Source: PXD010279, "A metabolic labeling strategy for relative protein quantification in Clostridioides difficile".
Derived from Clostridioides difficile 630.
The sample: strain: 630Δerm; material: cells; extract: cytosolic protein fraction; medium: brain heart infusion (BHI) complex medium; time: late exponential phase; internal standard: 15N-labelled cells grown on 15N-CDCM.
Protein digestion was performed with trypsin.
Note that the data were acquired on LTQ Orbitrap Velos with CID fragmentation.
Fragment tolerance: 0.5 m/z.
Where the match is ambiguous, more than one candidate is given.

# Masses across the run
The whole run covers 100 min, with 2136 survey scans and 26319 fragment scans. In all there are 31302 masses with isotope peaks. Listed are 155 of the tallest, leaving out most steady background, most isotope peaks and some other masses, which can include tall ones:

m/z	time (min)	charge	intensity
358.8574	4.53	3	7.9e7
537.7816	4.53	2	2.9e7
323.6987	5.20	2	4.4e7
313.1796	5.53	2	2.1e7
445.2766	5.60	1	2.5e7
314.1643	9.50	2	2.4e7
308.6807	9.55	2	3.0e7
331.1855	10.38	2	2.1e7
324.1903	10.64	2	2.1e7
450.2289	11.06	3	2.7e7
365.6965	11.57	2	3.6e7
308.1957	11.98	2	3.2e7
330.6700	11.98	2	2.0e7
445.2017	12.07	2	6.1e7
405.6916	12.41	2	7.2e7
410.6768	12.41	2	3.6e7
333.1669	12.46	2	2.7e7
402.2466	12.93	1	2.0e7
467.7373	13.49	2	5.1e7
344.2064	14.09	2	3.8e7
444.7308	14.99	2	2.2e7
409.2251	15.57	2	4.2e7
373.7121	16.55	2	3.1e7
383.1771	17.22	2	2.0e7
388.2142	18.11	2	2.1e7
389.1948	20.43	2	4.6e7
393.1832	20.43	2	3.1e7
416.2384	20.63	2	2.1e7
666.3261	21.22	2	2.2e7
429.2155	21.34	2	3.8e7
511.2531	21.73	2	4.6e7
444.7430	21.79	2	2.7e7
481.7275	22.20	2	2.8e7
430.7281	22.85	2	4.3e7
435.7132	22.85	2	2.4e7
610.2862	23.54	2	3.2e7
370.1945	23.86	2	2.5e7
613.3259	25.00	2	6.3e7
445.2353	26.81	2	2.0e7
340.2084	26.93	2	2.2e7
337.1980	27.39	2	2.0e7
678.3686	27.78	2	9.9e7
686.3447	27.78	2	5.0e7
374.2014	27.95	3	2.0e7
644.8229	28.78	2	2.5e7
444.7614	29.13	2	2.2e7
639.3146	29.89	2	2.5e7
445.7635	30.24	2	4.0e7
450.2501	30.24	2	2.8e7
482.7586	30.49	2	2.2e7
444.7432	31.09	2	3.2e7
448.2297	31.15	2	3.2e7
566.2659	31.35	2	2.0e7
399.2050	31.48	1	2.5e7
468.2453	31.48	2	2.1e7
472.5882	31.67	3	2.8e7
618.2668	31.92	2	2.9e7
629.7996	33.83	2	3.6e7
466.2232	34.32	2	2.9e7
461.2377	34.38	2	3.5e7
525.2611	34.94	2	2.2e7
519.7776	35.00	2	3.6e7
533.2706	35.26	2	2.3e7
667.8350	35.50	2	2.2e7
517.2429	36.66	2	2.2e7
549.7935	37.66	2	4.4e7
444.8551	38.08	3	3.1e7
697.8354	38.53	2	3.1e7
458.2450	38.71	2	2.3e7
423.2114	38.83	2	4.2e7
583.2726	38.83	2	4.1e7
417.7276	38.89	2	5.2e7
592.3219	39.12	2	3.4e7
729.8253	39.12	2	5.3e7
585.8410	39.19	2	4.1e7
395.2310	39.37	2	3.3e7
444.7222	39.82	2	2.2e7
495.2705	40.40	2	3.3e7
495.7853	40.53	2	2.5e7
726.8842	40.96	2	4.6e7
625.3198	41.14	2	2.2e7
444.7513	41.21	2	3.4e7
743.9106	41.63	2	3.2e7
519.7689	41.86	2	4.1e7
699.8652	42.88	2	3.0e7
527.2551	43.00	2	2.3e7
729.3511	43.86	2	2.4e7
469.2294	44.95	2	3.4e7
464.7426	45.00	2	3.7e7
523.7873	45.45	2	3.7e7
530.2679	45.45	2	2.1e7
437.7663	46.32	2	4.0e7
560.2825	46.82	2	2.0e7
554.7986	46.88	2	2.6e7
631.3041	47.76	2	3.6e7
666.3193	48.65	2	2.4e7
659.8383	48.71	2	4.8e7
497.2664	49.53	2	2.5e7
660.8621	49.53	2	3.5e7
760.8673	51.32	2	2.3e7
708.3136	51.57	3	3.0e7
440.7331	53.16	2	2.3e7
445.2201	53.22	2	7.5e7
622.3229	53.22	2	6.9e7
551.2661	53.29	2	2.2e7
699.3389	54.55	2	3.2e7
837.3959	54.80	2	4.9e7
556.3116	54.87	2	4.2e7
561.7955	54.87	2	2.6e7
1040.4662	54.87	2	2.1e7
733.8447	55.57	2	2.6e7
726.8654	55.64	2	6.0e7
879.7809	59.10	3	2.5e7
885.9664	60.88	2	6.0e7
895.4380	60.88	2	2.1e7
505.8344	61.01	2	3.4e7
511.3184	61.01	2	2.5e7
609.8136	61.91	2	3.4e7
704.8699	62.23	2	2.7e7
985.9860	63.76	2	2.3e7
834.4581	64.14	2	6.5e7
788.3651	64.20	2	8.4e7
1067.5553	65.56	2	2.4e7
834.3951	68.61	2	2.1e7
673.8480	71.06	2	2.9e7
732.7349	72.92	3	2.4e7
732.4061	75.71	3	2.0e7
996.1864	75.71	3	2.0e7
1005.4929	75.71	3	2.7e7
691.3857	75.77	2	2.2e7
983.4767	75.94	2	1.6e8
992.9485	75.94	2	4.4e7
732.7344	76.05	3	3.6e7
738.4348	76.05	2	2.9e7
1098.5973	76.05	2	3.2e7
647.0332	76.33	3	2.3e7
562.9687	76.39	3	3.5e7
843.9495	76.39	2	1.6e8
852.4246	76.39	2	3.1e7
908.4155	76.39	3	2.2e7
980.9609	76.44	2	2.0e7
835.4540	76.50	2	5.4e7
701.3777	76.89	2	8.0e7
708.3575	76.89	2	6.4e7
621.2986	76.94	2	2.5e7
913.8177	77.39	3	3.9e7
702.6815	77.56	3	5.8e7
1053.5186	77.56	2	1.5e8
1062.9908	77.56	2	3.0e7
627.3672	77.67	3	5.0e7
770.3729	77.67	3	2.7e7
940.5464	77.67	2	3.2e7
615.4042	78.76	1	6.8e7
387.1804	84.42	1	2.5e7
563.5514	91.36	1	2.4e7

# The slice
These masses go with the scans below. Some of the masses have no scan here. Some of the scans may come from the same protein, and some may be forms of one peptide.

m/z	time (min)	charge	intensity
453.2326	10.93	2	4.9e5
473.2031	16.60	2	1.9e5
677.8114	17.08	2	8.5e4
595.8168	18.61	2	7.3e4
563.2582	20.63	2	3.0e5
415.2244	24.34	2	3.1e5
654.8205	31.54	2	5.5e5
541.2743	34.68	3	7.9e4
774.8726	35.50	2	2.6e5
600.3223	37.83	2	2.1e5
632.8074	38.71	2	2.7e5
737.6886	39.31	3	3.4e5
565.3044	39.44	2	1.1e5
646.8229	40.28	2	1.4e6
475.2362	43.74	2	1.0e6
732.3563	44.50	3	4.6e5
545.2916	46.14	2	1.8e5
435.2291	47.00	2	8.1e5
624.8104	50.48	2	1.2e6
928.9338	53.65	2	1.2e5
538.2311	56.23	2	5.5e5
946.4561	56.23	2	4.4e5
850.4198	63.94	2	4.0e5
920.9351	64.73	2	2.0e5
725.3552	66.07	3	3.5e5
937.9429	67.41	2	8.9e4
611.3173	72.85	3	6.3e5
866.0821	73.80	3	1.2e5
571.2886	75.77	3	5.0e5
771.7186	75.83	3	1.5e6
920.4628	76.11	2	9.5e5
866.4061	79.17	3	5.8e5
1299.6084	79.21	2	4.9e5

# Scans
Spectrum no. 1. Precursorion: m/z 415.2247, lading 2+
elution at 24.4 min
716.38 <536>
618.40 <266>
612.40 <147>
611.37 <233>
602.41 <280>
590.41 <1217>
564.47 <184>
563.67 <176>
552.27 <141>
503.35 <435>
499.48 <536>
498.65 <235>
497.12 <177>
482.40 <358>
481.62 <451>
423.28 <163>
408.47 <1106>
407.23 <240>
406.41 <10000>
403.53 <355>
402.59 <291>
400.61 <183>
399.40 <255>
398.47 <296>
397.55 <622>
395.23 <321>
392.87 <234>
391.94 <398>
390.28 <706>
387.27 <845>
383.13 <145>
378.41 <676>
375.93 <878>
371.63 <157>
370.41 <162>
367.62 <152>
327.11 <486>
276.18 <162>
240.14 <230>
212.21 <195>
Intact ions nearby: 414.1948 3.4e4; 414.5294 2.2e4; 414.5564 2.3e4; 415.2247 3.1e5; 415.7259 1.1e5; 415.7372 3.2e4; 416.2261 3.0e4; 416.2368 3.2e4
Peaks accounted for: none made
Proposed peptide: no peptide assigned

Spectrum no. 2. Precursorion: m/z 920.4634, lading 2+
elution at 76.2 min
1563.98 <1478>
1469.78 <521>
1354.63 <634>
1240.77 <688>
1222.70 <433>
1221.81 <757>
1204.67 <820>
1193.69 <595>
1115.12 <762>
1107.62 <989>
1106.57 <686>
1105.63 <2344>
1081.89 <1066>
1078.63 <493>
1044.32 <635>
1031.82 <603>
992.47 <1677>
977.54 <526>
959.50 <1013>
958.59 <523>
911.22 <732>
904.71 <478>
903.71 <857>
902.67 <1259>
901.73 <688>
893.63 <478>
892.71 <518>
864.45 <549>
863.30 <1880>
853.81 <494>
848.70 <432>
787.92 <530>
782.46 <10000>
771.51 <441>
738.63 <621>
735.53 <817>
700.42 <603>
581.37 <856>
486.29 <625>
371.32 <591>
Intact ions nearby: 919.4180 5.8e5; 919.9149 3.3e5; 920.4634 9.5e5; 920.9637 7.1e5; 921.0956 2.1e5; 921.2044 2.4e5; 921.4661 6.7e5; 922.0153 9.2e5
Peaks accounted for: 371.32 y3 +PVR; 486.29 y4 +D; 700.42 y6 +DV; 863.30 y7 +Y; 992.47 y8 +E; 1105.63 y9 +I; 1204.67 y10 +V; 1563.98 y13 +PDF; 782.46 y13++; 735.53 b6; 977.54 b8 +IE; 1354.63 b11 +YDV; 1469.78 b12 +D; 959.50 b8-H2O; 864.45 y7 isotope; 1106.57 y9 isotope
Proposed peptide: YIPDFVIEYDVDPVR
Match confidence: 99%
Source protein: L-threonine 3-dehydrogenase (CD630_17920, Q187A2)

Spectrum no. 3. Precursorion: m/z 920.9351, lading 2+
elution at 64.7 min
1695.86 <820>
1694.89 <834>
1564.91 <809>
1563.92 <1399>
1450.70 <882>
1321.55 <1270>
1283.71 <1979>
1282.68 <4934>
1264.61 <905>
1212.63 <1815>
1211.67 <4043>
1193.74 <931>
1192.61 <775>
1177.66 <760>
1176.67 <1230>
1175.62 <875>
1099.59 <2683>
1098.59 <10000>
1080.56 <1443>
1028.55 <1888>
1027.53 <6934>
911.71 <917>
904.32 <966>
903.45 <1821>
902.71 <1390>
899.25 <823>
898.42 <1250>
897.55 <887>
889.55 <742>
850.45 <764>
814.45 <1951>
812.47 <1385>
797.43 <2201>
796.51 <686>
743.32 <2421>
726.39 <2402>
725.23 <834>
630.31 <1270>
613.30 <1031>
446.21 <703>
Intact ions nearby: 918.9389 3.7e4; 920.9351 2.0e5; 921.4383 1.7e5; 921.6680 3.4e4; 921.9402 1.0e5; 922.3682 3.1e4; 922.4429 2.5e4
Peaks accounted for: 812.47 y6; 1027.53 y8 +TN; 1098.59 y9 +A; 1211.67 y10 +L; 1282.68 y11 +A; 446.21 b4; 630.31 b6 +IA; 743.32 b7 +L; 814.45 b8 +A; 1192.61 b11 +TNY; 1321.55 b12 +E; 1450.70 b13 +E; 1694.89 b15 +IM; 1080.56 y9-H2O; 1264.61 y11-H2O; 613.30 b6-NH3; 726.39 b7-NH3; 796.51 b8-H2O; 797.43 b8-NH3; 897.55 b9-H2O; 898.42 b9-NH3; 1175.62 b11-NH3; 899.25 b9-NH3 isotope; 1028.55 y8 isotope; 1099.59 y9 isotope; 1212.63 y10 isotope; 1283.71 y11 isotope; 1695.86 b15 isotope
Proposed peptide: NSDEIALATNYEEIMK
Match confidence: 99%
Source protein: Peptidase, M19 family (CD630_35700, Q181H2)

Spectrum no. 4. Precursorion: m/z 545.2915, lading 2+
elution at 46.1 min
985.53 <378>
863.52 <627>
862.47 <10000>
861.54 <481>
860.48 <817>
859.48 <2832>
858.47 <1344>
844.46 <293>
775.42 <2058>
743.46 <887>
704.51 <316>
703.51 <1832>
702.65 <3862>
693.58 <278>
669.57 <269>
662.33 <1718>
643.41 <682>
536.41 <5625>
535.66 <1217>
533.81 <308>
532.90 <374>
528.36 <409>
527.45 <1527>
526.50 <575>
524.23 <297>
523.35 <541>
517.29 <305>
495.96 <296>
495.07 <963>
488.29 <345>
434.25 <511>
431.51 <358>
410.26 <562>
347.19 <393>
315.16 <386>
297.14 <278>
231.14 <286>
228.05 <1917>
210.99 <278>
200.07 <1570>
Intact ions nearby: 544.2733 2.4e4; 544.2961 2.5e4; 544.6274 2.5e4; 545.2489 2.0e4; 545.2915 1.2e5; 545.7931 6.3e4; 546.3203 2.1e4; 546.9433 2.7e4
Peaks accounted for: 347.19 y3 +EAK; 434.25 y4 +S; 662.33 y6 +DI; 775.42 y7 +I; 862.47 y8 +S; 488.29 y9++ +L; 228.05 b2 +NL; 315.16 b3 +S; 743.46 b7; 210.99 b2-NH3; 297.14 b3-H2O; 410.26 b4-H2O; 200.07 a2 or y2-H2O; 536.41 precursor-H2O++; 863.52 y8 isotope
Proposed peptide: NLSIDISEAK
Match confidence: 99%
Source protein: Peptidase, M16 family (CD630_13200, Q18BI7)

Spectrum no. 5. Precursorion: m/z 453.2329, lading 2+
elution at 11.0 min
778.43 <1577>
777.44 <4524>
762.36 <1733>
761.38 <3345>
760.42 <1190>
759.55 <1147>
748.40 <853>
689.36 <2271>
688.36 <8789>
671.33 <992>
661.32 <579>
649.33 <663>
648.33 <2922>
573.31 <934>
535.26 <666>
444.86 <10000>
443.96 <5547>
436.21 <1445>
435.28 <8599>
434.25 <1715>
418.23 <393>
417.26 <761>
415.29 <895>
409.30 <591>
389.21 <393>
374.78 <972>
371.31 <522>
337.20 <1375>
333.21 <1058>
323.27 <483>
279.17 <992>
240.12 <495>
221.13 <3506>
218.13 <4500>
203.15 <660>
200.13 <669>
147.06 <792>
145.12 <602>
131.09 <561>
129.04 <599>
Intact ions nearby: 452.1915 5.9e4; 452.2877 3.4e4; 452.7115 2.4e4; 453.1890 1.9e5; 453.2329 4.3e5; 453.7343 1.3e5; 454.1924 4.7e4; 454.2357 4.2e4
Peaks accounted for: none made
Proposed peptide: no confident match

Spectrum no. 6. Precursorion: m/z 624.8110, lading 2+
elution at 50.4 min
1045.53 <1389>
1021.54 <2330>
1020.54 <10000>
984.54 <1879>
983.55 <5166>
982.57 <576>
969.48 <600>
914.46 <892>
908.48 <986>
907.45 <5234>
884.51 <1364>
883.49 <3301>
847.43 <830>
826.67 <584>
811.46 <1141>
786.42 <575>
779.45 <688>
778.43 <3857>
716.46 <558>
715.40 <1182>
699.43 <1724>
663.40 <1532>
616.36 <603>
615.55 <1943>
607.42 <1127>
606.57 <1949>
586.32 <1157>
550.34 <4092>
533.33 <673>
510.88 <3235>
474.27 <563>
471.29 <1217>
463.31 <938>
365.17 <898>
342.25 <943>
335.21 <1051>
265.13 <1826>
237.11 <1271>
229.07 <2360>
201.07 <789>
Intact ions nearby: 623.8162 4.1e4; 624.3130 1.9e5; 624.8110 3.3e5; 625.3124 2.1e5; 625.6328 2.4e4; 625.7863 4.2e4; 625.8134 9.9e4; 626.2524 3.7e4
Peaks accounted for: 335.21 y3 +MGK; 463.31 y4 +Q; 550.34 y5 +S; 663.40 y6 +I; 778.43 y7 +D; 907.45 y8 +E; 1020.54 y9 +I; 510.88 y9++; 229.07 b2 +VE; 342.25 b3 +I; 471.29 b4 +E; 586.32 b5 +D; 699.43 b6 +I; 786.42 b7 +S; 914.46 b8 +Q; 1045.53 b9 +M; 533.33 y5-NH3; 201.07 a2; 779.45 y7 isotope; 908.48 y8 isotope; 1021.54 y9 isotope
Proposed peptide: VEIEDISQMGK
Match confidence: 99%
Source protein: Peptidase, M19 family (CD630_35700, Q181H2)

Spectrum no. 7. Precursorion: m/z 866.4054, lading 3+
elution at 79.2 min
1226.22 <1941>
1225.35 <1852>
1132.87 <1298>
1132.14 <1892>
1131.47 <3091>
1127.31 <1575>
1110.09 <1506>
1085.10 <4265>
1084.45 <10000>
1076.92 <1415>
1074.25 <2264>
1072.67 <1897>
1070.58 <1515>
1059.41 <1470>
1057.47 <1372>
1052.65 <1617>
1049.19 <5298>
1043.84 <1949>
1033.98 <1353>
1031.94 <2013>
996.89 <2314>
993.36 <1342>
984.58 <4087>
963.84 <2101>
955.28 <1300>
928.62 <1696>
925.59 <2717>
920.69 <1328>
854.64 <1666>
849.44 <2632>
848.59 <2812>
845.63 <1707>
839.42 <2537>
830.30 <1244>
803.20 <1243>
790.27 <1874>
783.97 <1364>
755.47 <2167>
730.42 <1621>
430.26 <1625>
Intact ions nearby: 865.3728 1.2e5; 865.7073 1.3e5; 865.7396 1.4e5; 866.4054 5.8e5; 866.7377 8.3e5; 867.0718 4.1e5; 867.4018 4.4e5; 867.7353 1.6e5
Peaks accounted for: 430.26 y4; 1070.58 y10; 963.84 y18++; 803.20 b6; 984.58 b17++; 1049.19 b18++ +E; 1084.45 b19++ +A; 1226.22 b22++ +PAD; 839.42 y8-NH3; 1052.65 y10-H2O; 755.47 b13-H2O++
Proposed peptide: MDMMYMPDALQSIVDLIEAPADK
Match confidence: 90%
Source protein: L-threonine 3-dehydrogenase (CD630_17920, Q187A2)

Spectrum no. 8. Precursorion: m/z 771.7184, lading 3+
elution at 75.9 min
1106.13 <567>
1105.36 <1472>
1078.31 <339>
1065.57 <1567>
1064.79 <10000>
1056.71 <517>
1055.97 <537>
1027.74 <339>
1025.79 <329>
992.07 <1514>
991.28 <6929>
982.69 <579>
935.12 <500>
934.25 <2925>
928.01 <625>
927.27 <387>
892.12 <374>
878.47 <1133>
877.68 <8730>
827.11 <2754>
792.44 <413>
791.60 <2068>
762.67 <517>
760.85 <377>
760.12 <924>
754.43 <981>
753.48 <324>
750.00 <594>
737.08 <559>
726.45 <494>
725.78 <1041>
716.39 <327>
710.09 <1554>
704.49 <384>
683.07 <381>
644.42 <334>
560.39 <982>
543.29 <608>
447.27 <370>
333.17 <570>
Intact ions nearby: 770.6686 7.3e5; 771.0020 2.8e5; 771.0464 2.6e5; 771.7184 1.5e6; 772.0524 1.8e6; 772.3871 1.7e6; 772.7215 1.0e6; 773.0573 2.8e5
Peaks accounted for: 725.78 y13++; 791.60 y14++ +M; 877.68 y16++ +TA; 934.25 y17++ +I; 991.28 y18++ +N; 1064.79 y19++ +F; 710.09 y19+++; 333.17 b3 +NAF; 447.27 b4 +N; 560.39 b5 +I; 543.29 b5-NH3; 827.11 y15++ or b15++
Proposed peptide: NAFNITAMSFSPEEIADSIKK
Match confidence: 90%
Source protein: L-threonine 3-dehydrogenase (CD630_17920, Q187A2)

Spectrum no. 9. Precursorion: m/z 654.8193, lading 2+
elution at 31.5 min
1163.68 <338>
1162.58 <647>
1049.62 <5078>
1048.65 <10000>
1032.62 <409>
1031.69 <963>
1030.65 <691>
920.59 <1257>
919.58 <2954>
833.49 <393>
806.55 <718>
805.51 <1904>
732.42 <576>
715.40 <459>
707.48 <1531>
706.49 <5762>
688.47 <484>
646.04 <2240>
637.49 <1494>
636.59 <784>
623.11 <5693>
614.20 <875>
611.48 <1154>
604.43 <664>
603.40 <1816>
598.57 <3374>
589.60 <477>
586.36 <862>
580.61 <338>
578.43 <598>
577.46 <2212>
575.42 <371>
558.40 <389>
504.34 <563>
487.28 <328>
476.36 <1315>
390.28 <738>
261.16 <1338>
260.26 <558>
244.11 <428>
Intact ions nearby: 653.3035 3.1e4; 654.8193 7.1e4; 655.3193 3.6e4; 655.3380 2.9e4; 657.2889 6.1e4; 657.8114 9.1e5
Peaks accounted for: 260.26 y2 +LK; 476.36 y4 +SE; 577.46 y5 +T; 706.49 y6 +E; 805.51 y7 +V; 919.58 y8 +N; 1048.65 y9 +E; 598.57 y10++ +M[+15.9949]; 261.16 b2 +LM[+15.9949]; 390.28 b3 +E; 504.34 b4 +N; 603.40 b5 +V; 732.42 b6 +E; 833.49 b7 +T; 1162.58 b10 +SEL; 688.47 y6-H2O; 1030.65 y9-H2O; 487.28 b4-NH3; 586.36 b5-NH3; 715.40 b6-NH3; 575.42 a5; 1031.69 y9-NH3 or b9-H2O; 646.04 precursor-H2O++; 578.43 y5 isotope; 604.43 b5 isotope; 707.48 y6 isotope; 806.55 y7 isotope; 1163.68 b10 isotope
Proposed peptide: LM[+15.9949]ENVETSELK
Match confidence: 99%
Source protein: Peptidase, M19 family (CD630_35700, Q181H2)

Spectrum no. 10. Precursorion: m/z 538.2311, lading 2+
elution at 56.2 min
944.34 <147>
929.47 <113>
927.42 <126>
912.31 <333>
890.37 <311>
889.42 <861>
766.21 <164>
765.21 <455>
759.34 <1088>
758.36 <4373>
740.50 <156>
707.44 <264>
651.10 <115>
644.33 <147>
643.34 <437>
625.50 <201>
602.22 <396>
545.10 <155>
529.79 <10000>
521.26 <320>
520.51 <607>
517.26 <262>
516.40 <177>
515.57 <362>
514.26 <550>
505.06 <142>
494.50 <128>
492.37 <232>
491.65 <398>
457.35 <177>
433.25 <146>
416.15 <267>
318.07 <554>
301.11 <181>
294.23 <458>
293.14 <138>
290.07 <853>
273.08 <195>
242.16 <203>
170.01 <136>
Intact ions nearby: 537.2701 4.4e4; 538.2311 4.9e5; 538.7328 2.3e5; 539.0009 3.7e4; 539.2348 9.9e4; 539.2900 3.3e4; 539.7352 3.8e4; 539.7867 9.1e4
Peaks accounted for: 294.23 y2 +FK; 514.26 y4 +GY; 643.34 y5 +E; 758.36 y6 +D; 889.42 y7 +M; 318.07 b2 +WM; 416.15 b3-NH3; 602.22 b5-NH3; 912.31 b7-NH3; 290.07 a2; 644.33 y5 isotope; 759.34 y6 isotope; 890.37 y7 isotope
Proposed peptide: WMDEGYFK
Match confidence: 99%
Source protein: Valine--tRNA ligase (valS, Q180A1)

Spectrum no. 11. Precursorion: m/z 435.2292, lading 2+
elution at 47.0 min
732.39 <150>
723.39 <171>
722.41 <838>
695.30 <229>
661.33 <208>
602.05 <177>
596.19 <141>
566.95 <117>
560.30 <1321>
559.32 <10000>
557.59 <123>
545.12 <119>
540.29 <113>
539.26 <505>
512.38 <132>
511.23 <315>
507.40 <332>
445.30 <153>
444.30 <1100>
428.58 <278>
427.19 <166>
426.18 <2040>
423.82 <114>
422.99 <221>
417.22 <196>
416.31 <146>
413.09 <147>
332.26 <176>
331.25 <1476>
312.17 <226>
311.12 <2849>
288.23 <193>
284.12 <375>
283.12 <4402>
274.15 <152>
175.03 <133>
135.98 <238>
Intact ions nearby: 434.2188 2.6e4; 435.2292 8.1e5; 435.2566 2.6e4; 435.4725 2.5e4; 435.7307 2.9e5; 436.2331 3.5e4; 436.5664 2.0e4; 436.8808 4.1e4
Peaks accounted for: 331.25 y3 +GVR; 444.30 y4 +L; 559.32 y5 +D; 722.41 y6 +Y; 311.12 b2 +FY; 426.18 b3 +D; 539.26 b4 +L; 695.30 b6 +GV; 283.12 a2; 511.23 a4; 135.98 immonium Y; 427.19 b3 isotope; 445.30 y4 isotope; 540.29 b4 isotope; 560.30 y5 isotope; 723.39 y6 isotope
Proposed peptide: FYDLGVR
Match confidence: 99%
Source protein: Peptidase, M19 family (CD630_35700, Q181H2)

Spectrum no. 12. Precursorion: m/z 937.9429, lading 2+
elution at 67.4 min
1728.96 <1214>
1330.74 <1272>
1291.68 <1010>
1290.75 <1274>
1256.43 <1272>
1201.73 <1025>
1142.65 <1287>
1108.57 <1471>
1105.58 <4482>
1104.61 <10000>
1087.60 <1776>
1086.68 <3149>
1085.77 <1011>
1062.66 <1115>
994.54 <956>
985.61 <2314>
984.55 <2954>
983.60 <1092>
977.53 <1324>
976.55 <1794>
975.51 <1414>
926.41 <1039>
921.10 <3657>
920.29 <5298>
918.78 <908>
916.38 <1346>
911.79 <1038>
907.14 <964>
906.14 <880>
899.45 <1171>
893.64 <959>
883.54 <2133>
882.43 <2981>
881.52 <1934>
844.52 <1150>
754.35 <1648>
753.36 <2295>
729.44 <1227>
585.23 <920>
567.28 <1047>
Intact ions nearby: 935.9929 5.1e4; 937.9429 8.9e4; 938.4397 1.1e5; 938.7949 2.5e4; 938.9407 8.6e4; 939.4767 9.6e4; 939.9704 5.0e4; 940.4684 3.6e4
Peaks accounted for: 893.64 y9; 1104.61 y11 +PN; 1290.75 y12 +W; 882.43 y17++; 585.23 b6; 1728.96 b17; 1086.68 y11-H2O; 567.28 b6-H2O; 753.36 b7-H2O; 1087.60 y11-H2O isotope; 1105.58 y11 isotope; 1291.68 y12 isotope
Proposed peptide: [-17.0265]-QSIADSWPNSLDSSSAVK
Match confidence: 90%
Source protein: L-threonine 3-dehydrogenase (CD630_17920, Q187A2)

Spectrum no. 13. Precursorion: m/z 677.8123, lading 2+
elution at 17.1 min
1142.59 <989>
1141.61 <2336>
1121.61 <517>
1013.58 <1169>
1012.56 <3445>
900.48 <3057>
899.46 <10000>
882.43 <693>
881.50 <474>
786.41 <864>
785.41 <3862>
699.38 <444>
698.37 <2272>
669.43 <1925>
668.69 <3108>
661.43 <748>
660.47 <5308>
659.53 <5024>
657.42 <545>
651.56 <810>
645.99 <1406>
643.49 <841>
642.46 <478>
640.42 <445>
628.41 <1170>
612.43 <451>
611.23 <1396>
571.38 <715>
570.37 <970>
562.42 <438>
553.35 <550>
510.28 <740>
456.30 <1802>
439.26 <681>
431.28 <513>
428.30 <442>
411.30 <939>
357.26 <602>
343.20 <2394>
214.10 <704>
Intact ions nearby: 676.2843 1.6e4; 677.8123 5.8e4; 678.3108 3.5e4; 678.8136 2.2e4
Peaks accounted for: 510.28 y4; 611.23 y5 +T; 698.37 y6 +S; 785.41 y7 +S; 899.46 y8 +N; 1012.56 y9 +I; 1141.61 y10 +E; 628.41 y11++ +N; 214.10 b2 +VN; 343.20 b3 +E; 456.30 b4 +I; 570.37 b5 +N; 657.42 b6 +S; 1121.61 b10; 881.50 y8-H2O; 882.43 y8-NH3; 562.42 y10-H2O++; 439.26 b4-NH3; 553.35 b5-NH3; 640.42 b6-NH3; 428.30 a4; 668.69 precursor-H2O++; 699.38 y6 isotope; 786.41 y7 isotope; 900.48 y8 isotope; 1013.58 y9 isotope; 1142.59 y10 isotope
Proposed peptide: VNEINSSTM[+15.9949]ESK
Match confidence: 99%
Source protein: a variant or close relative of Uncharacterized protein (CD630_18150, Q187C5)

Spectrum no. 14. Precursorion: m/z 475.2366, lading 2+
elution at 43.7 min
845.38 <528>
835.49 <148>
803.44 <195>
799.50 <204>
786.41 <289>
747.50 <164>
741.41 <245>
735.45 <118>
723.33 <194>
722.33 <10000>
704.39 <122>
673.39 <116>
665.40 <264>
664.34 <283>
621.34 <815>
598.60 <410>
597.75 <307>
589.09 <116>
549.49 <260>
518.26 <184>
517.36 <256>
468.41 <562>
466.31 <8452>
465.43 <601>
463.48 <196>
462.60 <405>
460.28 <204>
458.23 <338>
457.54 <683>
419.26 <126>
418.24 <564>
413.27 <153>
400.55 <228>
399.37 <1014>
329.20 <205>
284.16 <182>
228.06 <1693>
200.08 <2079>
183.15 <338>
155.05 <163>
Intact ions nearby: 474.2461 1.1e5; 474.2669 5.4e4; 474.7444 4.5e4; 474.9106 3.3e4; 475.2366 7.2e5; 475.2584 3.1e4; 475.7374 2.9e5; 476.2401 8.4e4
Peaks accounted for: 621.34 y5; 722.33 y6 +T; 418.24 y7++ +L; 228.06 b2 +NL; 329.20 b3 +T; 786.41 b7-NH3; 200.08 a2; 466.31 precursor-H2O++; 723.33 y6 isotope
Proposed peptide: NLTDDMIK
Match confidence: 99%
Source protein: Peptidase, M19 family (CD630_35700, Q181H2)

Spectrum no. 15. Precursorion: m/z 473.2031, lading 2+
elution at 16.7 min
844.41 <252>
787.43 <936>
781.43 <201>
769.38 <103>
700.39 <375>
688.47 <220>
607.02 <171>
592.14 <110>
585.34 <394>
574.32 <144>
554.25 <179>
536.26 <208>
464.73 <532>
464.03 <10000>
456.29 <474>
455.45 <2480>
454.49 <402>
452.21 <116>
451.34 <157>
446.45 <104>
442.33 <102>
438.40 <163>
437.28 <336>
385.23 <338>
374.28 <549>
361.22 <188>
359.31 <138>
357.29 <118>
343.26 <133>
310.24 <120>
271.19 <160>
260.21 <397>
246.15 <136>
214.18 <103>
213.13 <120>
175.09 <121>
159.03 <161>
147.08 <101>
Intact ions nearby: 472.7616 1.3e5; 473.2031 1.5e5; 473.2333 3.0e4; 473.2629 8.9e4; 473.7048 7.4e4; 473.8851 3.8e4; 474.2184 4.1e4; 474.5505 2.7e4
Peaks accounted for: 310.24 y2 +YK; 585.34 y5 +GSM; 700.39 y6 +D; 787.43 y7 +S; 844.41 y8 +G; 361.22 b4; 385.23 y7-H2O++; 781.43 b8-H2O; 464.03 precursor-H2O++
Proposed peptide: TGSDGSMYK
Match confidence: 99%
Source protein: Uncharacterized protein (CD630_18150, Q187C5)

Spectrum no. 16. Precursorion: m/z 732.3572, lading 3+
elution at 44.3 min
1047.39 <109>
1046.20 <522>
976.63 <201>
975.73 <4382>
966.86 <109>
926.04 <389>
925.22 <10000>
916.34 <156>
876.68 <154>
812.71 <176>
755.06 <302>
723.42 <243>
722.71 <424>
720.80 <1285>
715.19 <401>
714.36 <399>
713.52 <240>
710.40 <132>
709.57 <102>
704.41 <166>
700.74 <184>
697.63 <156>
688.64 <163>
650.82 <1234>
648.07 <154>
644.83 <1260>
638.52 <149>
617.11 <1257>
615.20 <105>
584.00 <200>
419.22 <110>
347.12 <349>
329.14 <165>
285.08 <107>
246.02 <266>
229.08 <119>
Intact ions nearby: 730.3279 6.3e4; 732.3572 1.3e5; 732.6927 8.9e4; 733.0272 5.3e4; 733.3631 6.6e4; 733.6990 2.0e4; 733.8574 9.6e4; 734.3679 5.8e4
Peaks accounted for: 755.06 y13++; 617.11 y16+++ +PQD; 975.73 y17++ +T; 650.82 y17+++; 246.02 b2 +NM; 644.83 y17-H2O+++; 925.22 y16++ or b16++
Proposed peptide: NMTPQDTLQRPNTMYGVTK
Match confidence: 99%
Source protein: L-threonine 3-dehydrogenase (CD630_17920, Q187A2)

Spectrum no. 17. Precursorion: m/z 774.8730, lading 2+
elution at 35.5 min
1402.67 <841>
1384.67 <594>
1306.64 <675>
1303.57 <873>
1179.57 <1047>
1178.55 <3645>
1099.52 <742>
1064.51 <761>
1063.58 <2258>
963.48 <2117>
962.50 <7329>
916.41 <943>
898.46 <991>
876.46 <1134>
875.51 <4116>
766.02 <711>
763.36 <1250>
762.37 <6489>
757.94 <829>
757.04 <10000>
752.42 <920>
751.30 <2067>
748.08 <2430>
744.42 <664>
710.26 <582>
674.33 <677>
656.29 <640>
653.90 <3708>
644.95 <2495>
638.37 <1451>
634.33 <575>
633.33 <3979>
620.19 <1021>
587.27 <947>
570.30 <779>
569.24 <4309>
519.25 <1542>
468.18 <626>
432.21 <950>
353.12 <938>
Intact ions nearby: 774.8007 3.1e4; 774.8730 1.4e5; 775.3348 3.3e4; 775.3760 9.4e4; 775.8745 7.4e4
Peaks accounted for: 432.21 y4; 519.25 y5 +S; 633.33 y6 +N; 762.37 y7 +E; 875.51 y8 +L; 962.50 y9 +S; 1063.58 y10 +T; 1178.55 y11 +D; 1306.64 y12 +Q; 653.90 y12++; 710.26 y13++ +L; 587.27 b5; 674.33 b6 +S; 916.41 b8 +LE; 1303.57 b12; 1402.67 b13 +V; 744.42 y7-H2O; 644.95 y12-H2O++; 353.12 b3-H2O; 468.18 b4-H2O; 569.24 b5-H2O; 656.29 b6-H2O; 898.46 b8-H2O; 1099.52 b10-H2O; 1384.67 b13-H2O; 766.02 precursor-H2O++; 634.33 y6 isotope; 763.36 y7 isotope; 876.46 y8 isotope; 963.48 y9 isotope; 1064.51 y10 isotope; 1179.57 y11 isotope
Proposed peptide: ELQDTSLENSGEVK
Match confidence: 99%
Source protein: Transcriptional regulator, LysR family (CD630_27360, Q183H1)

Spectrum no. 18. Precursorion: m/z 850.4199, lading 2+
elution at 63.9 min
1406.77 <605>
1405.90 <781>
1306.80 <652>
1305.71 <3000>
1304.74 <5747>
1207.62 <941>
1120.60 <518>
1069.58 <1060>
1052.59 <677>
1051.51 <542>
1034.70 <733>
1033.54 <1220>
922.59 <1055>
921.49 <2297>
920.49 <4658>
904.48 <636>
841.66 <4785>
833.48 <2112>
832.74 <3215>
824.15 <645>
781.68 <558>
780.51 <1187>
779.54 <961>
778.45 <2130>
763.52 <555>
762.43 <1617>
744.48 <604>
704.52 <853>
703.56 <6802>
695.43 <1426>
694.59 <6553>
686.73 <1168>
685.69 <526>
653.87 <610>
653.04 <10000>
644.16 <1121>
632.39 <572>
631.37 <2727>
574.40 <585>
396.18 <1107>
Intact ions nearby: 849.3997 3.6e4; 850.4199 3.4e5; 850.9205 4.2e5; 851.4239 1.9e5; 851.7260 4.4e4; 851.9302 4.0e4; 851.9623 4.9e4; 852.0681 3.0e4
Peaks accounted for: 574.40 y5; 631.37 y6 +G; 778.45 y7 +F; 920.49 y9 +AA; 1033.54 y10 +I; 1120.60 y11 +S; 1207.62 y12 +S; 1304.74 y13 +P; 653.04 y13++; 1405.90 y14 +T; 703.56 y14++; 396.18 b3 +FFT; 780.51 b7; 1069.58 b10 +AAF; 644.16 y13-H2O++; 694.59 y14-H2O++; 762.43 b7-H2O; 833.48 b8-H2O; 904.48 b9-H2O; 1051.51 b10-H2O; 1052.59 b10-NH3; 841.66 precursor-H2O++; 632.39 y6 isotope; 763.52 b7-H2O isotope; 779.54 y7 isotope; 781.68 b7 isotope; 921.49 y9 isotope; 1034.70 y10 isotope; 1305.71 y13 isotope; 1406.77 y14 isotope
Proposed peptide: FFTPSSIAAFGENSPK
Match confidence: 99%
Source protein: L-threonine 3-dehydrogenase (CD630_17920, Q187A2)

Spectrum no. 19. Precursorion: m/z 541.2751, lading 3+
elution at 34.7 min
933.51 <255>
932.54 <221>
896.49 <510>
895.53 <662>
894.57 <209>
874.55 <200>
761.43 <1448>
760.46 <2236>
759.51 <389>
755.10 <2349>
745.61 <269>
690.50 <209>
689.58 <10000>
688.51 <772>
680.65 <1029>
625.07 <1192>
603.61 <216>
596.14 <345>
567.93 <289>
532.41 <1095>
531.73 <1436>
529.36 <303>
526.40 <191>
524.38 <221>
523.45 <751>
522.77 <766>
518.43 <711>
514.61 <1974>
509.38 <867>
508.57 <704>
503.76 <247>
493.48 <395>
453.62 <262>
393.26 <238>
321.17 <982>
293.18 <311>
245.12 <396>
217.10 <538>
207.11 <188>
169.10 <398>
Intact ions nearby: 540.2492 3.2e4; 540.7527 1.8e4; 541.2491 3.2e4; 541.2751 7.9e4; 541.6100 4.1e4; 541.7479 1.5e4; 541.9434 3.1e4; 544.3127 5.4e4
Peaks accounted for: 518.43 y9++; 567.93 y10++ +V; 625.07 y11++ +N; 689.58 y12++ +E; 755.10 y13++ +M; 245.12 b2 +LM; 509.38 y9-H2O++; 217.10 a2
Proposed peptide: LMENVETSELKSNK
Match confidence: 90%
Source protein: Peptidase, M19 family (CD630_35700, Q181H2)

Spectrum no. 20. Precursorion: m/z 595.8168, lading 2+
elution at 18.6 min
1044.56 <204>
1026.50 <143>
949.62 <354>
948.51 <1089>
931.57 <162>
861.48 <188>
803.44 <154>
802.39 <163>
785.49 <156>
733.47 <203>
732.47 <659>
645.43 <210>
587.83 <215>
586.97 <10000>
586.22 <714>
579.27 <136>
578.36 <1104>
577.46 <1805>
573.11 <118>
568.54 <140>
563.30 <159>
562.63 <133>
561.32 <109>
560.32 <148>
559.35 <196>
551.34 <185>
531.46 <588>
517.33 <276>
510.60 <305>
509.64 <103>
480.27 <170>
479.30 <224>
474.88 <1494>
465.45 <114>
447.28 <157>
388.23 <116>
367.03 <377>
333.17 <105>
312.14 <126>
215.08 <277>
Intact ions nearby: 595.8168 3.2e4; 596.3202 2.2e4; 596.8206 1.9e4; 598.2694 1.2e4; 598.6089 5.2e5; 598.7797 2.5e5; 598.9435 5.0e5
Peaks accounted for: 517.33 y4; 645.43 y5 +K; 732.47 y6 +S; 367.03 y6++; 948.51 y8 +SE; 474.88 y8++; 531.46 y9++ +I; 215.08 a2; 586.97 precursor-H2O++; 733.47 y6 isotope; 949.62 y8 isotope
Proposed peptide: EISESKEQLK
Match confidence: 99%
Source protein: Peptidase, M16 family (CD630_13200, Q18BI7)

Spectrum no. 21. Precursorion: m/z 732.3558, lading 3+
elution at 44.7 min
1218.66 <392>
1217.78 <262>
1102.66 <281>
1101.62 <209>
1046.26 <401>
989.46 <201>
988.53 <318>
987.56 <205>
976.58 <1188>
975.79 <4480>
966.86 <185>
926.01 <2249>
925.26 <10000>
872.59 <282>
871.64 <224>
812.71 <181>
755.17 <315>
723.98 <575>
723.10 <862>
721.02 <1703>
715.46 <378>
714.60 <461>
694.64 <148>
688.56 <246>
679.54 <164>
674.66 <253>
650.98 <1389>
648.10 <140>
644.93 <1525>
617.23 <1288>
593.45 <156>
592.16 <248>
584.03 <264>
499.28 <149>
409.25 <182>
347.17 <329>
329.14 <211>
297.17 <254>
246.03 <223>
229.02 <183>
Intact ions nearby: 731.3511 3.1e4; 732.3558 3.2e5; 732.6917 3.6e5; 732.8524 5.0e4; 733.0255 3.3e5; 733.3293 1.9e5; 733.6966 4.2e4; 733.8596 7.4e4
The same precursor as scan 16 and at about the same time. Shared peaks include that scan's b2, y13++, y16+++, y17++ and y17+++.
Peaks accounted for: 584.03 y10++; 755.17 y13++ +TLQ; 617.23 y16+++ +PQD; 975.79 y17++ +T; 650.98 y17+++; 246.03 b2 +NM; 644.93 y17-H2O+++; 925.26 y16++ or b16++
Proposed peptide: NMTPQDTLQRPNTMYGVTK
Match confidence: 90%
Source protein: L-threonine 3-dehydrogenase (CD630_17920, Q187A2)

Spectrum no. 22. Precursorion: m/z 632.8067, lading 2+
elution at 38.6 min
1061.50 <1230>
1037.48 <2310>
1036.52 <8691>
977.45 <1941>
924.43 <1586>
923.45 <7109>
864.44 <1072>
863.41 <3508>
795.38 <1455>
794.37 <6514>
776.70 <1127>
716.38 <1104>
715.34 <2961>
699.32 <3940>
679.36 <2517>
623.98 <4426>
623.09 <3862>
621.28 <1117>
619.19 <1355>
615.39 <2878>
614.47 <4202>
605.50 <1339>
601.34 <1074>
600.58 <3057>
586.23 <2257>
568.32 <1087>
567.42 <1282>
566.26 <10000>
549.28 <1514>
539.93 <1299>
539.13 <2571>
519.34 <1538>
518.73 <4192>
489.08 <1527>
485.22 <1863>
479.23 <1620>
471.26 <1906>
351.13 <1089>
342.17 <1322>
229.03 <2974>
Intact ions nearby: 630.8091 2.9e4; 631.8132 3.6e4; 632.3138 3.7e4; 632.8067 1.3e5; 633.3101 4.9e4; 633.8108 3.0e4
Compared with scan 6, the neutral mass is about 15.99 Da heavier. Recurring here: scan 6's b2, b3, b4, b5 and b6. Shifted by that mass: scan 6's b9 to 1061.50, y3 to 351.13, y4 to 479.23, y5 to 566.26, y6 to 679.36.
Peaks accounted for: 351.13 y3 +M[+15.9949]GK; 479.23 y4 +Q; 566.26 y5 +S; 679.36 y6 +I; 794.37 y7 +D; 923.45 y8 +E; 1036.52 y9 +I; 518.73 y9++; 229.03 b2 +VE; 342.17 b3 +I; 471.26 b4 +E; 586.23 b5 +D; 699.32 b6 +I; 1061.50 b9 +SQM[+15.9949]; 549.28 y5-NH3; 623.98 precursor-H2O++; 567.42 y5 isotope; 795.38 y7 isotope; 924.43 y8 isotope; 1037.48 y9 isotope
Proposed peptide: VEIEDISQM[+15.9949]GK
Match confidence: 99%
Source protein: Peptidase, M19 family (CD630_35700, Q181H2)

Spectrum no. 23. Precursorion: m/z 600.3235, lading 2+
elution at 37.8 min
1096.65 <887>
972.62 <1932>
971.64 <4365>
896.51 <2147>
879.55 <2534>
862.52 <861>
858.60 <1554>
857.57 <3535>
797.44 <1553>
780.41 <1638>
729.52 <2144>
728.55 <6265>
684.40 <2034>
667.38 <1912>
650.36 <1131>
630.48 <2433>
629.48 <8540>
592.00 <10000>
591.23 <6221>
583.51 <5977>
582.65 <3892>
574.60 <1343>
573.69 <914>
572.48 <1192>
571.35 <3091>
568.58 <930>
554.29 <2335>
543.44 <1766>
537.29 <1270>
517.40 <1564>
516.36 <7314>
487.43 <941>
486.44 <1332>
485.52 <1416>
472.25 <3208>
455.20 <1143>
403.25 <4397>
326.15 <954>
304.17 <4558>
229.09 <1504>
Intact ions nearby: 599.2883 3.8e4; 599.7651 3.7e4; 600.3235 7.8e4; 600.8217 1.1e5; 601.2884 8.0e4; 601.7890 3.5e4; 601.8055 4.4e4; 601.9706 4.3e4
Peaks accounted for: 304.17 y2 +ER; 403.25 y3 +V; 516.36 y4 +L; 629.48 y5 +I; 728.55 y6 +V; 857.57 y7 +E; 971.64 y8 +N; 543.44 y9++ +N; 229.09 b2 +NN; 472.25 b4 +NE; 571.35 b5 +V; 684.40 b6 +I; 797.44 b7 +L; 896.51 b8 +V; 326.15 b3-NH3; 455.20 b4-NH3; 554.29 b5-NH3; 667.38 b6-NH3; 780.41 b7-NH3; 879.55 b8-NH3; 591.23 precursor-H2O++; 517.40 y4 isotope; 572.48 b5 isotope; 630.48 y5 isotope; 729.52 y6 isotope; 858.60 y7 isotope; 972.62 y8 isotope
Proposed peptide: NNNEVILVER
Match confidence: 99%
Source protein: Uncharacterized protein (CD630_18150, Q187C5)

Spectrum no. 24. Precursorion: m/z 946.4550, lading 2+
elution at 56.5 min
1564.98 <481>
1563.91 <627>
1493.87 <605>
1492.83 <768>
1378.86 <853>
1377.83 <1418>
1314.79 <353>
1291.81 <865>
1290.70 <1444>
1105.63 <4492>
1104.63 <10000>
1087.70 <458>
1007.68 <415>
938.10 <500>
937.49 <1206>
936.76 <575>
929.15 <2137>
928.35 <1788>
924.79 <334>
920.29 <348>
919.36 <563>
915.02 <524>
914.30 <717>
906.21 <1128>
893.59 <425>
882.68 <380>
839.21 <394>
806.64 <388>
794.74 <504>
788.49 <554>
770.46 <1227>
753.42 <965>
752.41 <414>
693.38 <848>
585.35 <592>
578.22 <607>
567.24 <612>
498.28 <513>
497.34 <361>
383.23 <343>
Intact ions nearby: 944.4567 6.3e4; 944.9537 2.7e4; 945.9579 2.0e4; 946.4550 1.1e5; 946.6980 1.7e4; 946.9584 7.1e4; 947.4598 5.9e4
Relative to scan 12, this peptide measures about 17.02 Da heavier. The peaks in common include that scan's y9, y11, y12 and y17++.
Peaks accounted for: 693.38 y7; 806.64 y8 +L; 893.59 y9 +S; 1007.68 y10 +N; 1104.63 y11 +P; 1290.70 y12 +W; 1377.83 y13 +S; 1492.83 y14 +D; 1563.91 y15 +A; 839.21 y16++ +I; 882.68 y17++ +S; 1314.79 b12; 1087.70 y11-NH3; 383.23 b4-NH3; 497.34 b5-H2O; 498.28 b5-NH3; 585.35 b6-NH3; 770.46 b7-H2O; 937.49 precursor-H2O++; 1105.63 y11 isotope; 1291.81 y12 isotope; 1378.86 y13 isotope; 1493.87 y14 isotope; 1564.98 y15 isotope
Proposed peptide: QSIADSWPNSLDSSSAVK
Match confidence: 99%
Source protein: L-threonine 3-dehydrogenase (CD630_17920, Q187A2)

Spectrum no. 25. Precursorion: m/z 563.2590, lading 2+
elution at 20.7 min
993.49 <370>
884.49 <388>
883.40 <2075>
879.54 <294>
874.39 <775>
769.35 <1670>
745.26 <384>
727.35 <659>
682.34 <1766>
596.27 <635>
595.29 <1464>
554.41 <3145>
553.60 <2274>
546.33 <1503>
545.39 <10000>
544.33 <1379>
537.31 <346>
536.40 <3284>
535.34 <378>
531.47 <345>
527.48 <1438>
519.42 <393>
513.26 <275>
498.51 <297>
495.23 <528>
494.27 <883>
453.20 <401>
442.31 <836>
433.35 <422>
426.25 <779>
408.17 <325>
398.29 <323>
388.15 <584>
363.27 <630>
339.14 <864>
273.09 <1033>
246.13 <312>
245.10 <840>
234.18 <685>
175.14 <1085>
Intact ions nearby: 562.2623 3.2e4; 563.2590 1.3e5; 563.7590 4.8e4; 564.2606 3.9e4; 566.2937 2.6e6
Peaks accounted for: 234.18 y2 +SK; 363.27 y3 +E; 494.27 y4 +M; 595.29 y5 +T; 682.34 y6 +S; 769.35 y7 +S; 883.40 y8 +N; 442.31 y8++; 339.14 b3-H2O; 426.25 b4-H2O; 513.26 b5-H2O; 745.26 b7-H2O; 874.39 b8-H2O; 554.41 precursor-H2O++; 596.27 y5 isotope; 884.49 y8 isotope
Proposed peptide: EINSSTMESK
Match confidence: 99%
Source protein: Uncharacterized protein (CD630_18150, Q187C5)

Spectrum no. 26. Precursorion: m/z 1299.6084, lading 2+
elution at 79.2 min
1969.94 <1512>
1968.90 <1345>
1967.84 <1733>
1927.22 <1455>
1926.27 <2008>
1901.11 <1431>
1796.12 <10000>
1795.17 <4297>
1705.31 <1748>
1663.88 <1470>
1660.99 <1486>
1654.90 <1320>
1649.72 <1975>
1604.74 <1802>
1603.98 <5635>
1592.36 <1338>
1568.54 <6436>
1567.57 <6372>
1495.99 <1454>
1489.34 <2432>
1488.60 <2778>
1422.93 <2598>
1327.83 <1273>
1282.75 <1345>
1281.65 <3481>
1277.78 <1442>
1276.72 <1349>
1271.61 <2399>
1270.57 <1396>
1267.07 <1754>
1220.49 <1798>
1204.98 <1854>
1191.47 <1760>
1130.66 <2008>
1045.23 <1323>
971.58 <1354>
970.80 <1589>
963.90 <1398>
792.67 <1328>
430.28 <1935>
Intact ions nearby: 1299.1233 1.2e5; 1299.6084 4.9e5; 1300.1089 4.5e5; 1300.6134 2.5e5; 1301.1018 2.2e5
Peaks accounted for: 430.28 y4; 1270.57 y12; 1795.17 y17; 1926.27 y18 +M; 963.90 y18++; 1045.23 y19++ +Y; 1327.83 b11; 1967.84 b17; 1927.22 y18 isotope; 1968.90 b17 isotope
Proposed peptide: MDMMYMPDALQSIVDLIEAPADK selected as M+1
Match confidence: 75%
Source protein: L-threonine 3-dehydrogenase (CD630_17920, Q187A2), if the peptide is right

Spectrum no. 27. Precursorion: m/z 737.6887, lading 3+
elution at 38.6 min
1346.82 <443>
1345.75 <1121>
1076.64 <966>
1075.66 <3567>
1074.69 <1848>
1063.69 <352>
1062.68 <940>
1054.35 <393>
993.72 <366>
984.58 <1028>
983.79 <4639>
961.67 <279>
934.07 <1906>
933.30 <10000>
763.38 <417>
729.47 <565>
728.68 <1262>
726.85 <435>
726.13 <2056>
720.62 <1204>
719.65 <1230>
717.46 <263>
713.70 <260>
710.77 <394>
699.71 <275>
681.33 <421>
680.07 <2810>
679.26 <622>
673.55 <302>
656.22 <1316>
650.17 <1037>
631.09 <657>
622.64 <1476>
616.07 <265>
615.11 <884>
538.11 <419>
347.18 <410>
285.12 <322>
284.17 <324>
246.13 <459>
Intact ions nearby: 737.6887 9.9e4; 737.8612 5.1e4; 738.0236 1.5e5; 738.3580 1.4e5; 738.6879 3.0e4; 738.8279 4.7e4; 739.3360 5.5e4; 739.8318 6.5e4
Against scan 16, the neutral mass is about 15.99 Da heavier. The peaks in common include scan 16's b2. Moved by the same mass, divided by the ion's charge: scan 16's y13++ to 763.38, y16+++ to 622.64, y17++ to 983.79.
Peaks accounted for: 284.17 y5++; 763.38 y13++; 622.64 y16+++ +PQD; 983.79 y17++ +T; 699.71 y18+++ +M; 246.13 b2 +NM; 650.17 y17-H2O+++; 656.22 y11++ or y17+++; 933.30 y16++ or b16++
Proposed peptide: NMTPQDTLQRPNTM[+15.9949]YGVTK
Match confidence: 90%
Source protein: L-threonine 3-dehydrogenase (CD630_17920, Q187A2)

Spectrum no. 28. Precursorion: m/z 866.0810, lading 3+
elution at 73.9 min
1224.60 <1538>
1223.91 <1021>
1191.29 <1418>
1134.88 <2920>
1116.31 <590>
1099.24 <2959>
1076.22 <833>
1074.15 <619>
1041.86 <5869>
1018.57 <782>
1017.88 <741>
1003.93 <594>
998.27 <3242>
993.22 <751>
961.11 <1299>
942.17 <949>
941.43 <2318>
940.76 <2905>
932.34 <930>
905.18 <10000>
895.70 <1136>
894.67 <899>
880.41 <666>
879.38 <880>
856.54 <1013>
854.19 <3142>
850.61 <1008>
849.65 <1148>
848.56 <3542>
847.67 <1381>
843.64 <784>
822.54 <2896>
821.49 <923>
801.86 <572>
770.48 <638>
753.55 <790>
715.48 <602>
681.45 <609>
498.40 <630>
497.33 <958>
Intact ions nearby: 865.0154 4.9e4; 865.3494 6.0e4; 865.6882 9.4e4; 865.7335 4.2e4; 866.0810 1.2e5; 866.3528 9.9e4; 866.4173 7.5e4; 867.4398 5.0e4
Peaks accounted for: 856.54 y15++; 905.18 y16++ +P; 998.27 y17++ +W; 1041.86 y18++ +S; 1099.24 y19++ +D; 1134.88 y20++ +A; 1191.29 y21++ +I; 497.33 b5-H2O; 770.48 b7-H2O
Proposed peptide: QSIADSWPNSLDSSSAVKEWNFK
Match confidence: 90%
Source protein: L-threonine 3-dehydrogenase (CD630_17920, Q187A2)

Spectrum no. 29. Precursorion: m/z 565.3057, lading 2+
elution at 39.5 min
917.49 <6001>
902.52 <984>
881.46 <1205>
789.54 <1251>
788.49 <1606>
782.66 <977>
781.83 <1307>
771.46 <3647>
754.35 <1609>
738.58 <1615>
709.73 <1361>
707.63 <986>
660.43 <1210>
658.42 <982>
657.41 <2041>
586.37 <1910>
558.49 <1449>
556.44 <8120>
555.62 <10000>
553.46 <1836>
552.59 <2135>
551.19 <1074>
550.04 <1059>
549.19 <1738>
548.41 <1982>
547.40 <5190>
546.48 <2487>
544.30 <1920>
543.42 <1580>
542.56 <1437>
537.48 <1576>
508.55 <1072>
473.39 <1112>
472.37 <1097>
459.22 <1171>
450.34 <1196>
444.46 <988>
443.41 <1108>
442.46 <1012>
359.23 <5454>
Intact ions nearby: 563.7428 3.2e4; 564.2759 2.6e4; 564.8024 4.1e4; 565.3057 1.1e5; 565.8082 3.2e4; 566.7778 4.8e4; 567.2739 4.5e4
Peaks accounted for: 359.23 y3 +PSR; 472.37 y4 +I; 586.37 y5 +N; 657.41 y6 +A; 788.49 y7 +M; 917.49 y8 +E; 459.22 y8++; 473.39 b4; 544.30 b5 +A; 771.46 b7 +NI
Proposed peptide: IVEMANIPSR
Match confidence: 99%
Source protein: Large ribosomal subunit protein uL10 (rplJ, Q18CE8)

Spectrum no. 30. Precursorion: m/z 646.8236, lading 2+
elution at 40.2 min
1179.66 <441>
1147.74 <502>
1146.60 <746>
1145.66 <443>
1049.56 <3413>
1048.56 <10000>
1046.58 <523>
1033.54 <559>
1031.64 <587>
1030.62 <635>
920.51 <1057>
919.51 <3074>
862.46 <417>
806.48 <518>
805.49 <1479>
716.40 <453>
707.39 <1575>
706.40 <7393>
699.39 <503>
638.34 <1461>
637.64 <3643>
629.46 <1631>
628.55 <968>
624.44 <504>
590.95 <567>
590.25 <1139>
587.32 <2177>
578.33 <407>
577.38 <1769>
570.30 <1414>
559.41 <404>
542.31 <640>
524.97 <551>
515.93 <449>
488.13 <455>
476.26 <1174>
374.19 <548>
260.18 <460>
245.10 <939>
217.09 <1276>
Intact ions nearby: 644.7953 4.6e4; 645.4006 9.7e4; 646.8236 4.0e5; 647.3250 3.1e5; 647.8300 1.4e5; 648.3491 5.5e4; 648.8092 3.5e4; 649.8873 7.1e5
Against scan 9, the neutral mass is about 15.99 Da lighter. The peaks in common include scan 9's y2, y4, y5, y6, y7, y8 and y9. Moved by the same mass: that scan's b2 to 245.10, b3 to 374.19, b4 to 488.13, b5 to 587.32, b6 to 716.40.
Peaks accounted for: 260.18 y2 +LK; 476.26 y4 +SE; 577.38 y5 +T; 706.40 y6 +E; 805.49 y7 +V; 919.51 y8 +N; 1048.56 y9 +E; 524.97 y9++; 1179.66 y10 +M; 590.25 y10++; 245.10 b2 +LM; 374.19 b3 +E; 488.13 b4 +N; 587.32 b5 +V; 716.40 b6 +E; 1033.54 b9 +TSE; 1146.60 b10 +L; 1030.62 y9-H2O; 515.93 y9-H2O++; 570.30 b5-NH3; 699.39 b6-NH3; 217.09 a2; 637.64 precursor-H2O++; 578.33 y5 isotope; 707.39 y6 isotope; 806.48 y7 isotope; 920.51 y8 isotope; 1049.56 y9 isotope; 1147.74 b10 isotope
Proposed peptide: LMENVETSELK
Match confidence: 99%
Source protein: Peptidase, M19 family (CD630_35700, Q181H2)

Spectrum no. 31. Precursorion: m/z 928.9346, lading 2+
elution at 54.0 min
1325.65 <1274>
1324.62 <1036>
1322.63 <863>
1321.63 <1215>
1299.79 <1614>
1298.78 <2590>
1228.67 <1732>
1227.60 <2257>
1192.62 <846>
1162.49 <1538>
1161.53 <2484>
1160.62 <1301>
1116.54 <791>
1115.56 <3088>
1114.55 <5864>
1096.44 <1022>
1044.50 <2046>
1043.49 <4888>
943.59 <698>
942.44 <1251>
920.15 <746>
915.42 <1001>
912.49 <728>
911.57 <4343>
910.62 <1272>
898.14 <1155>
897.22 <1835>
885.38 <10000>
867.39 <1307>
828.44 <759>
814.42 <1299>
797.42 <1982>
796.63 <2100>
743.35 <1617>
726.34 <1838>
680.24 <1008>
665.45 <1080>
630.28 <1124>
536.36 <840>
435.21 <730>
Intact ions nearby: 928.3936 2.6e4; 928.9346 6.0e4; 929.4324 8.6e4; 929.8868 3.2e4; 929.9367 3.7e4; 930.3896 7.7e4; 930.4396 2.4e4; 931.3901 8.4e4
Relative to scan 3, this peptide measures about 16.00 Da heavier. Shared peaks include that scan's b6, b7, b8, b11 and b12. Shifted by that mass: scan 3's y6 to 828.44, y8 to 1043.49, y9 to 1114.55, y10 to 1227.60, y11 to 1298.78.
Peaks accounted for: 536.36 y4; 665.45 y5 +E; 828.44 y6 +Y; 942.44 y7 +N; 1043.49 y8 +T; 1114.55 y9 +A; 1227.60 y10 +L; 1298.78 y11 +A; 630.28 b6; 743.35 b7 +L; 814.42 b8 +A; 915.42 b9 +T; 1192.62 b11 +NY; 1321.63 b12 +E; 1096.44 y9-H2O; 726.34 b7-NH3; 920.15 precursor-H2O++; 943.59 y7 isotope; 1044.50 y8 isotope; 1115.56 y9 isotope; 1228.67 y10 isotope; 1299.79 y11 isotope; 1322.63 b12 isotope
Proposed peptide: NSDEIALATNYEEIM[+15.9949]K
Match confidence: 99%
Source protein: Peptidase, M19 family (CD630_35700, Q181H2)

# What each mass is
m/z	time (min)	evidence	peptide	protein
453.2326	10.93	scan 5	unassigned	-
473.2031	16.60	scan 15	TGSDGSMYK	Uncharacterized protein (Q187C5)
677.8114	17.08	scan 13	VNEINSSTM[+15.9949]ESK	a variant or close relative of Uncharacterized protein (Q187C5)
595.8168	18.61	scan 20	EISESKEQLK	Peptidase, M16 family (Q18BI7)
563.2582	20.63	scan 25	EINSSTMESK	Uncharacterized protein (Q187C5)
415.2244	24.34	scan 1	unassigned	-
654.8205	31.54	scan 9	LM[+15.9949]ENVETSELK	Peptidase, M19 family (Q181H2)
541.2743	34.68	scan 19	LMENVETSELKSNK	Peptidase, M19 family (Q181H2)
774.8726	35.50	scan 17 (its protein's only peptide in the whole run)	ELQDTSLENSGEVK	Transcriptional regulator, LysR family (Q183H1) (rests on one peptide)
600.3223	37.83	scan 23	NNNEVILVER	Uncharacterized protein (Q187C5)
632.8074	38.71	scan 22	VEIEDISQM[+15.9949]GK	Peptidase, M19 family (Q181H2)
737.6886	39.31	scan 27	NMTPQDTLQRPNTM[+15.9949]YGVTK	L-threonine 3-dehydrogenase (Q187A2)
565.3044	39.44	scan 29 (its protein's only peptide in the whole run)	IVEMANIPSR	rplJ (rests on one peptide)
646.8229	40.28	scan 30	LMENVETSELK	Peptidase, M19 family (Q181H2)
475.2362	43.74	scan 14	NLTDDMIK	Peptidase, M19 family (Q181H2)
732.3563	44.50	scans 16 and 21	NMTPQDTLQRPNTMYGVTK	L-threonine 3-dehydrogenase (Q187A2)
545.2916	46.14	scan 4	NLSIDISEAK	Peptidase, M16 family (Q18BI7)
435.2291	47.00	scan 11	FYDLGVR	Peptidase, M19 family (Q181H2)
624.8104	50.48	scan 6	VEIEDISQMGK	Peptidase, M19 family (Q181H2)
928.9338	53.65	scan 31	NSDEIALATNYEEIM[+15.9949]K	Peptidase, M19 family (Q181H2)
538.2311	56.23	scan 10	WMDEGYFK	valS
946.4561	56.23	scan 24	QSIADSWPNSLDSSSAVK	L-threonine 3-dehydrogenase (Q187A2)
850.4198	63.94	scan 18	FFTPSSIAAFGENSPK	L-threonine 3-dehydrogenase (Q187A2)
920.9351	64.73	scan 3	NSDEIALATNYEEIMK	Peptidase, M19 family (Q181H2)
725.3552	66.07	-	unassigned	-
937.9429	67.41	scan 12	[-17.0265]-QSIADSWPNSLDSSSAVK	L-threonine 3-dehydrogenase (Q187A2)
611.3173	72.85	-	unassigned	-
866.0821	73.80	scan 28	QSIADSWPNSLDSSSAVKEWNFK	L-threonine 3-dehydrogenase (Q187A2)
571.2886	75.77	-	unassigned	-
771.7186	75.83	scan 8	NAFNITAMSFSPEEIADSIKK	L-threonine 3-dehydrogenase (Q187A2)
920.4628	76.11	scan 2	YIPDFVIEYDVDPVR	L-threonine 3-dehydrogenase (Q187A2)
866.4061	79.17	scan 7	MDMMYMPDALQSIVDLIEAPADK	L-threonine 3-dehydrogenase (Q187A2)
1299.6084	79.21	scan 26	MDMMYMPDALQSIVDLIEAPADK selected as M+1 (uncertain)	L-threonine 3-dehydrogenase (Q187A2), if the peptide is right

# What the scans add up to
- Scans 2, 7, 8, 12, 16, 18, 21, 24, 27 and 28: 7 peptides of L-threonine 3-dehydrogenase (CD630_17920, Q187A2). These scans cover residues 112-146, 210-232 and 237-295 of its 318 residues. Scan 26 may belong here too.
- Scans 3, 6, 9, 11, 14, 19, 22, 30 and 31: 6 peptides of Peptidase, M19 family (CD630_35700, Q181H2). These scans cover residues 14-27, 75-90, 119-125, 206-213 and 271-281 of its 312 residues.
- Scans 4 and 20: 2 peptides of Peptidase, M16 family (CD630_13200, Q18BI7). These scans cover residues 212-221 and 332-341 of its 415 residues.
- Scans 13, 15, 23 and 25: 4 peptides of Uncharacterized protein (CD630_18150, Q187C5) or of its close relatives.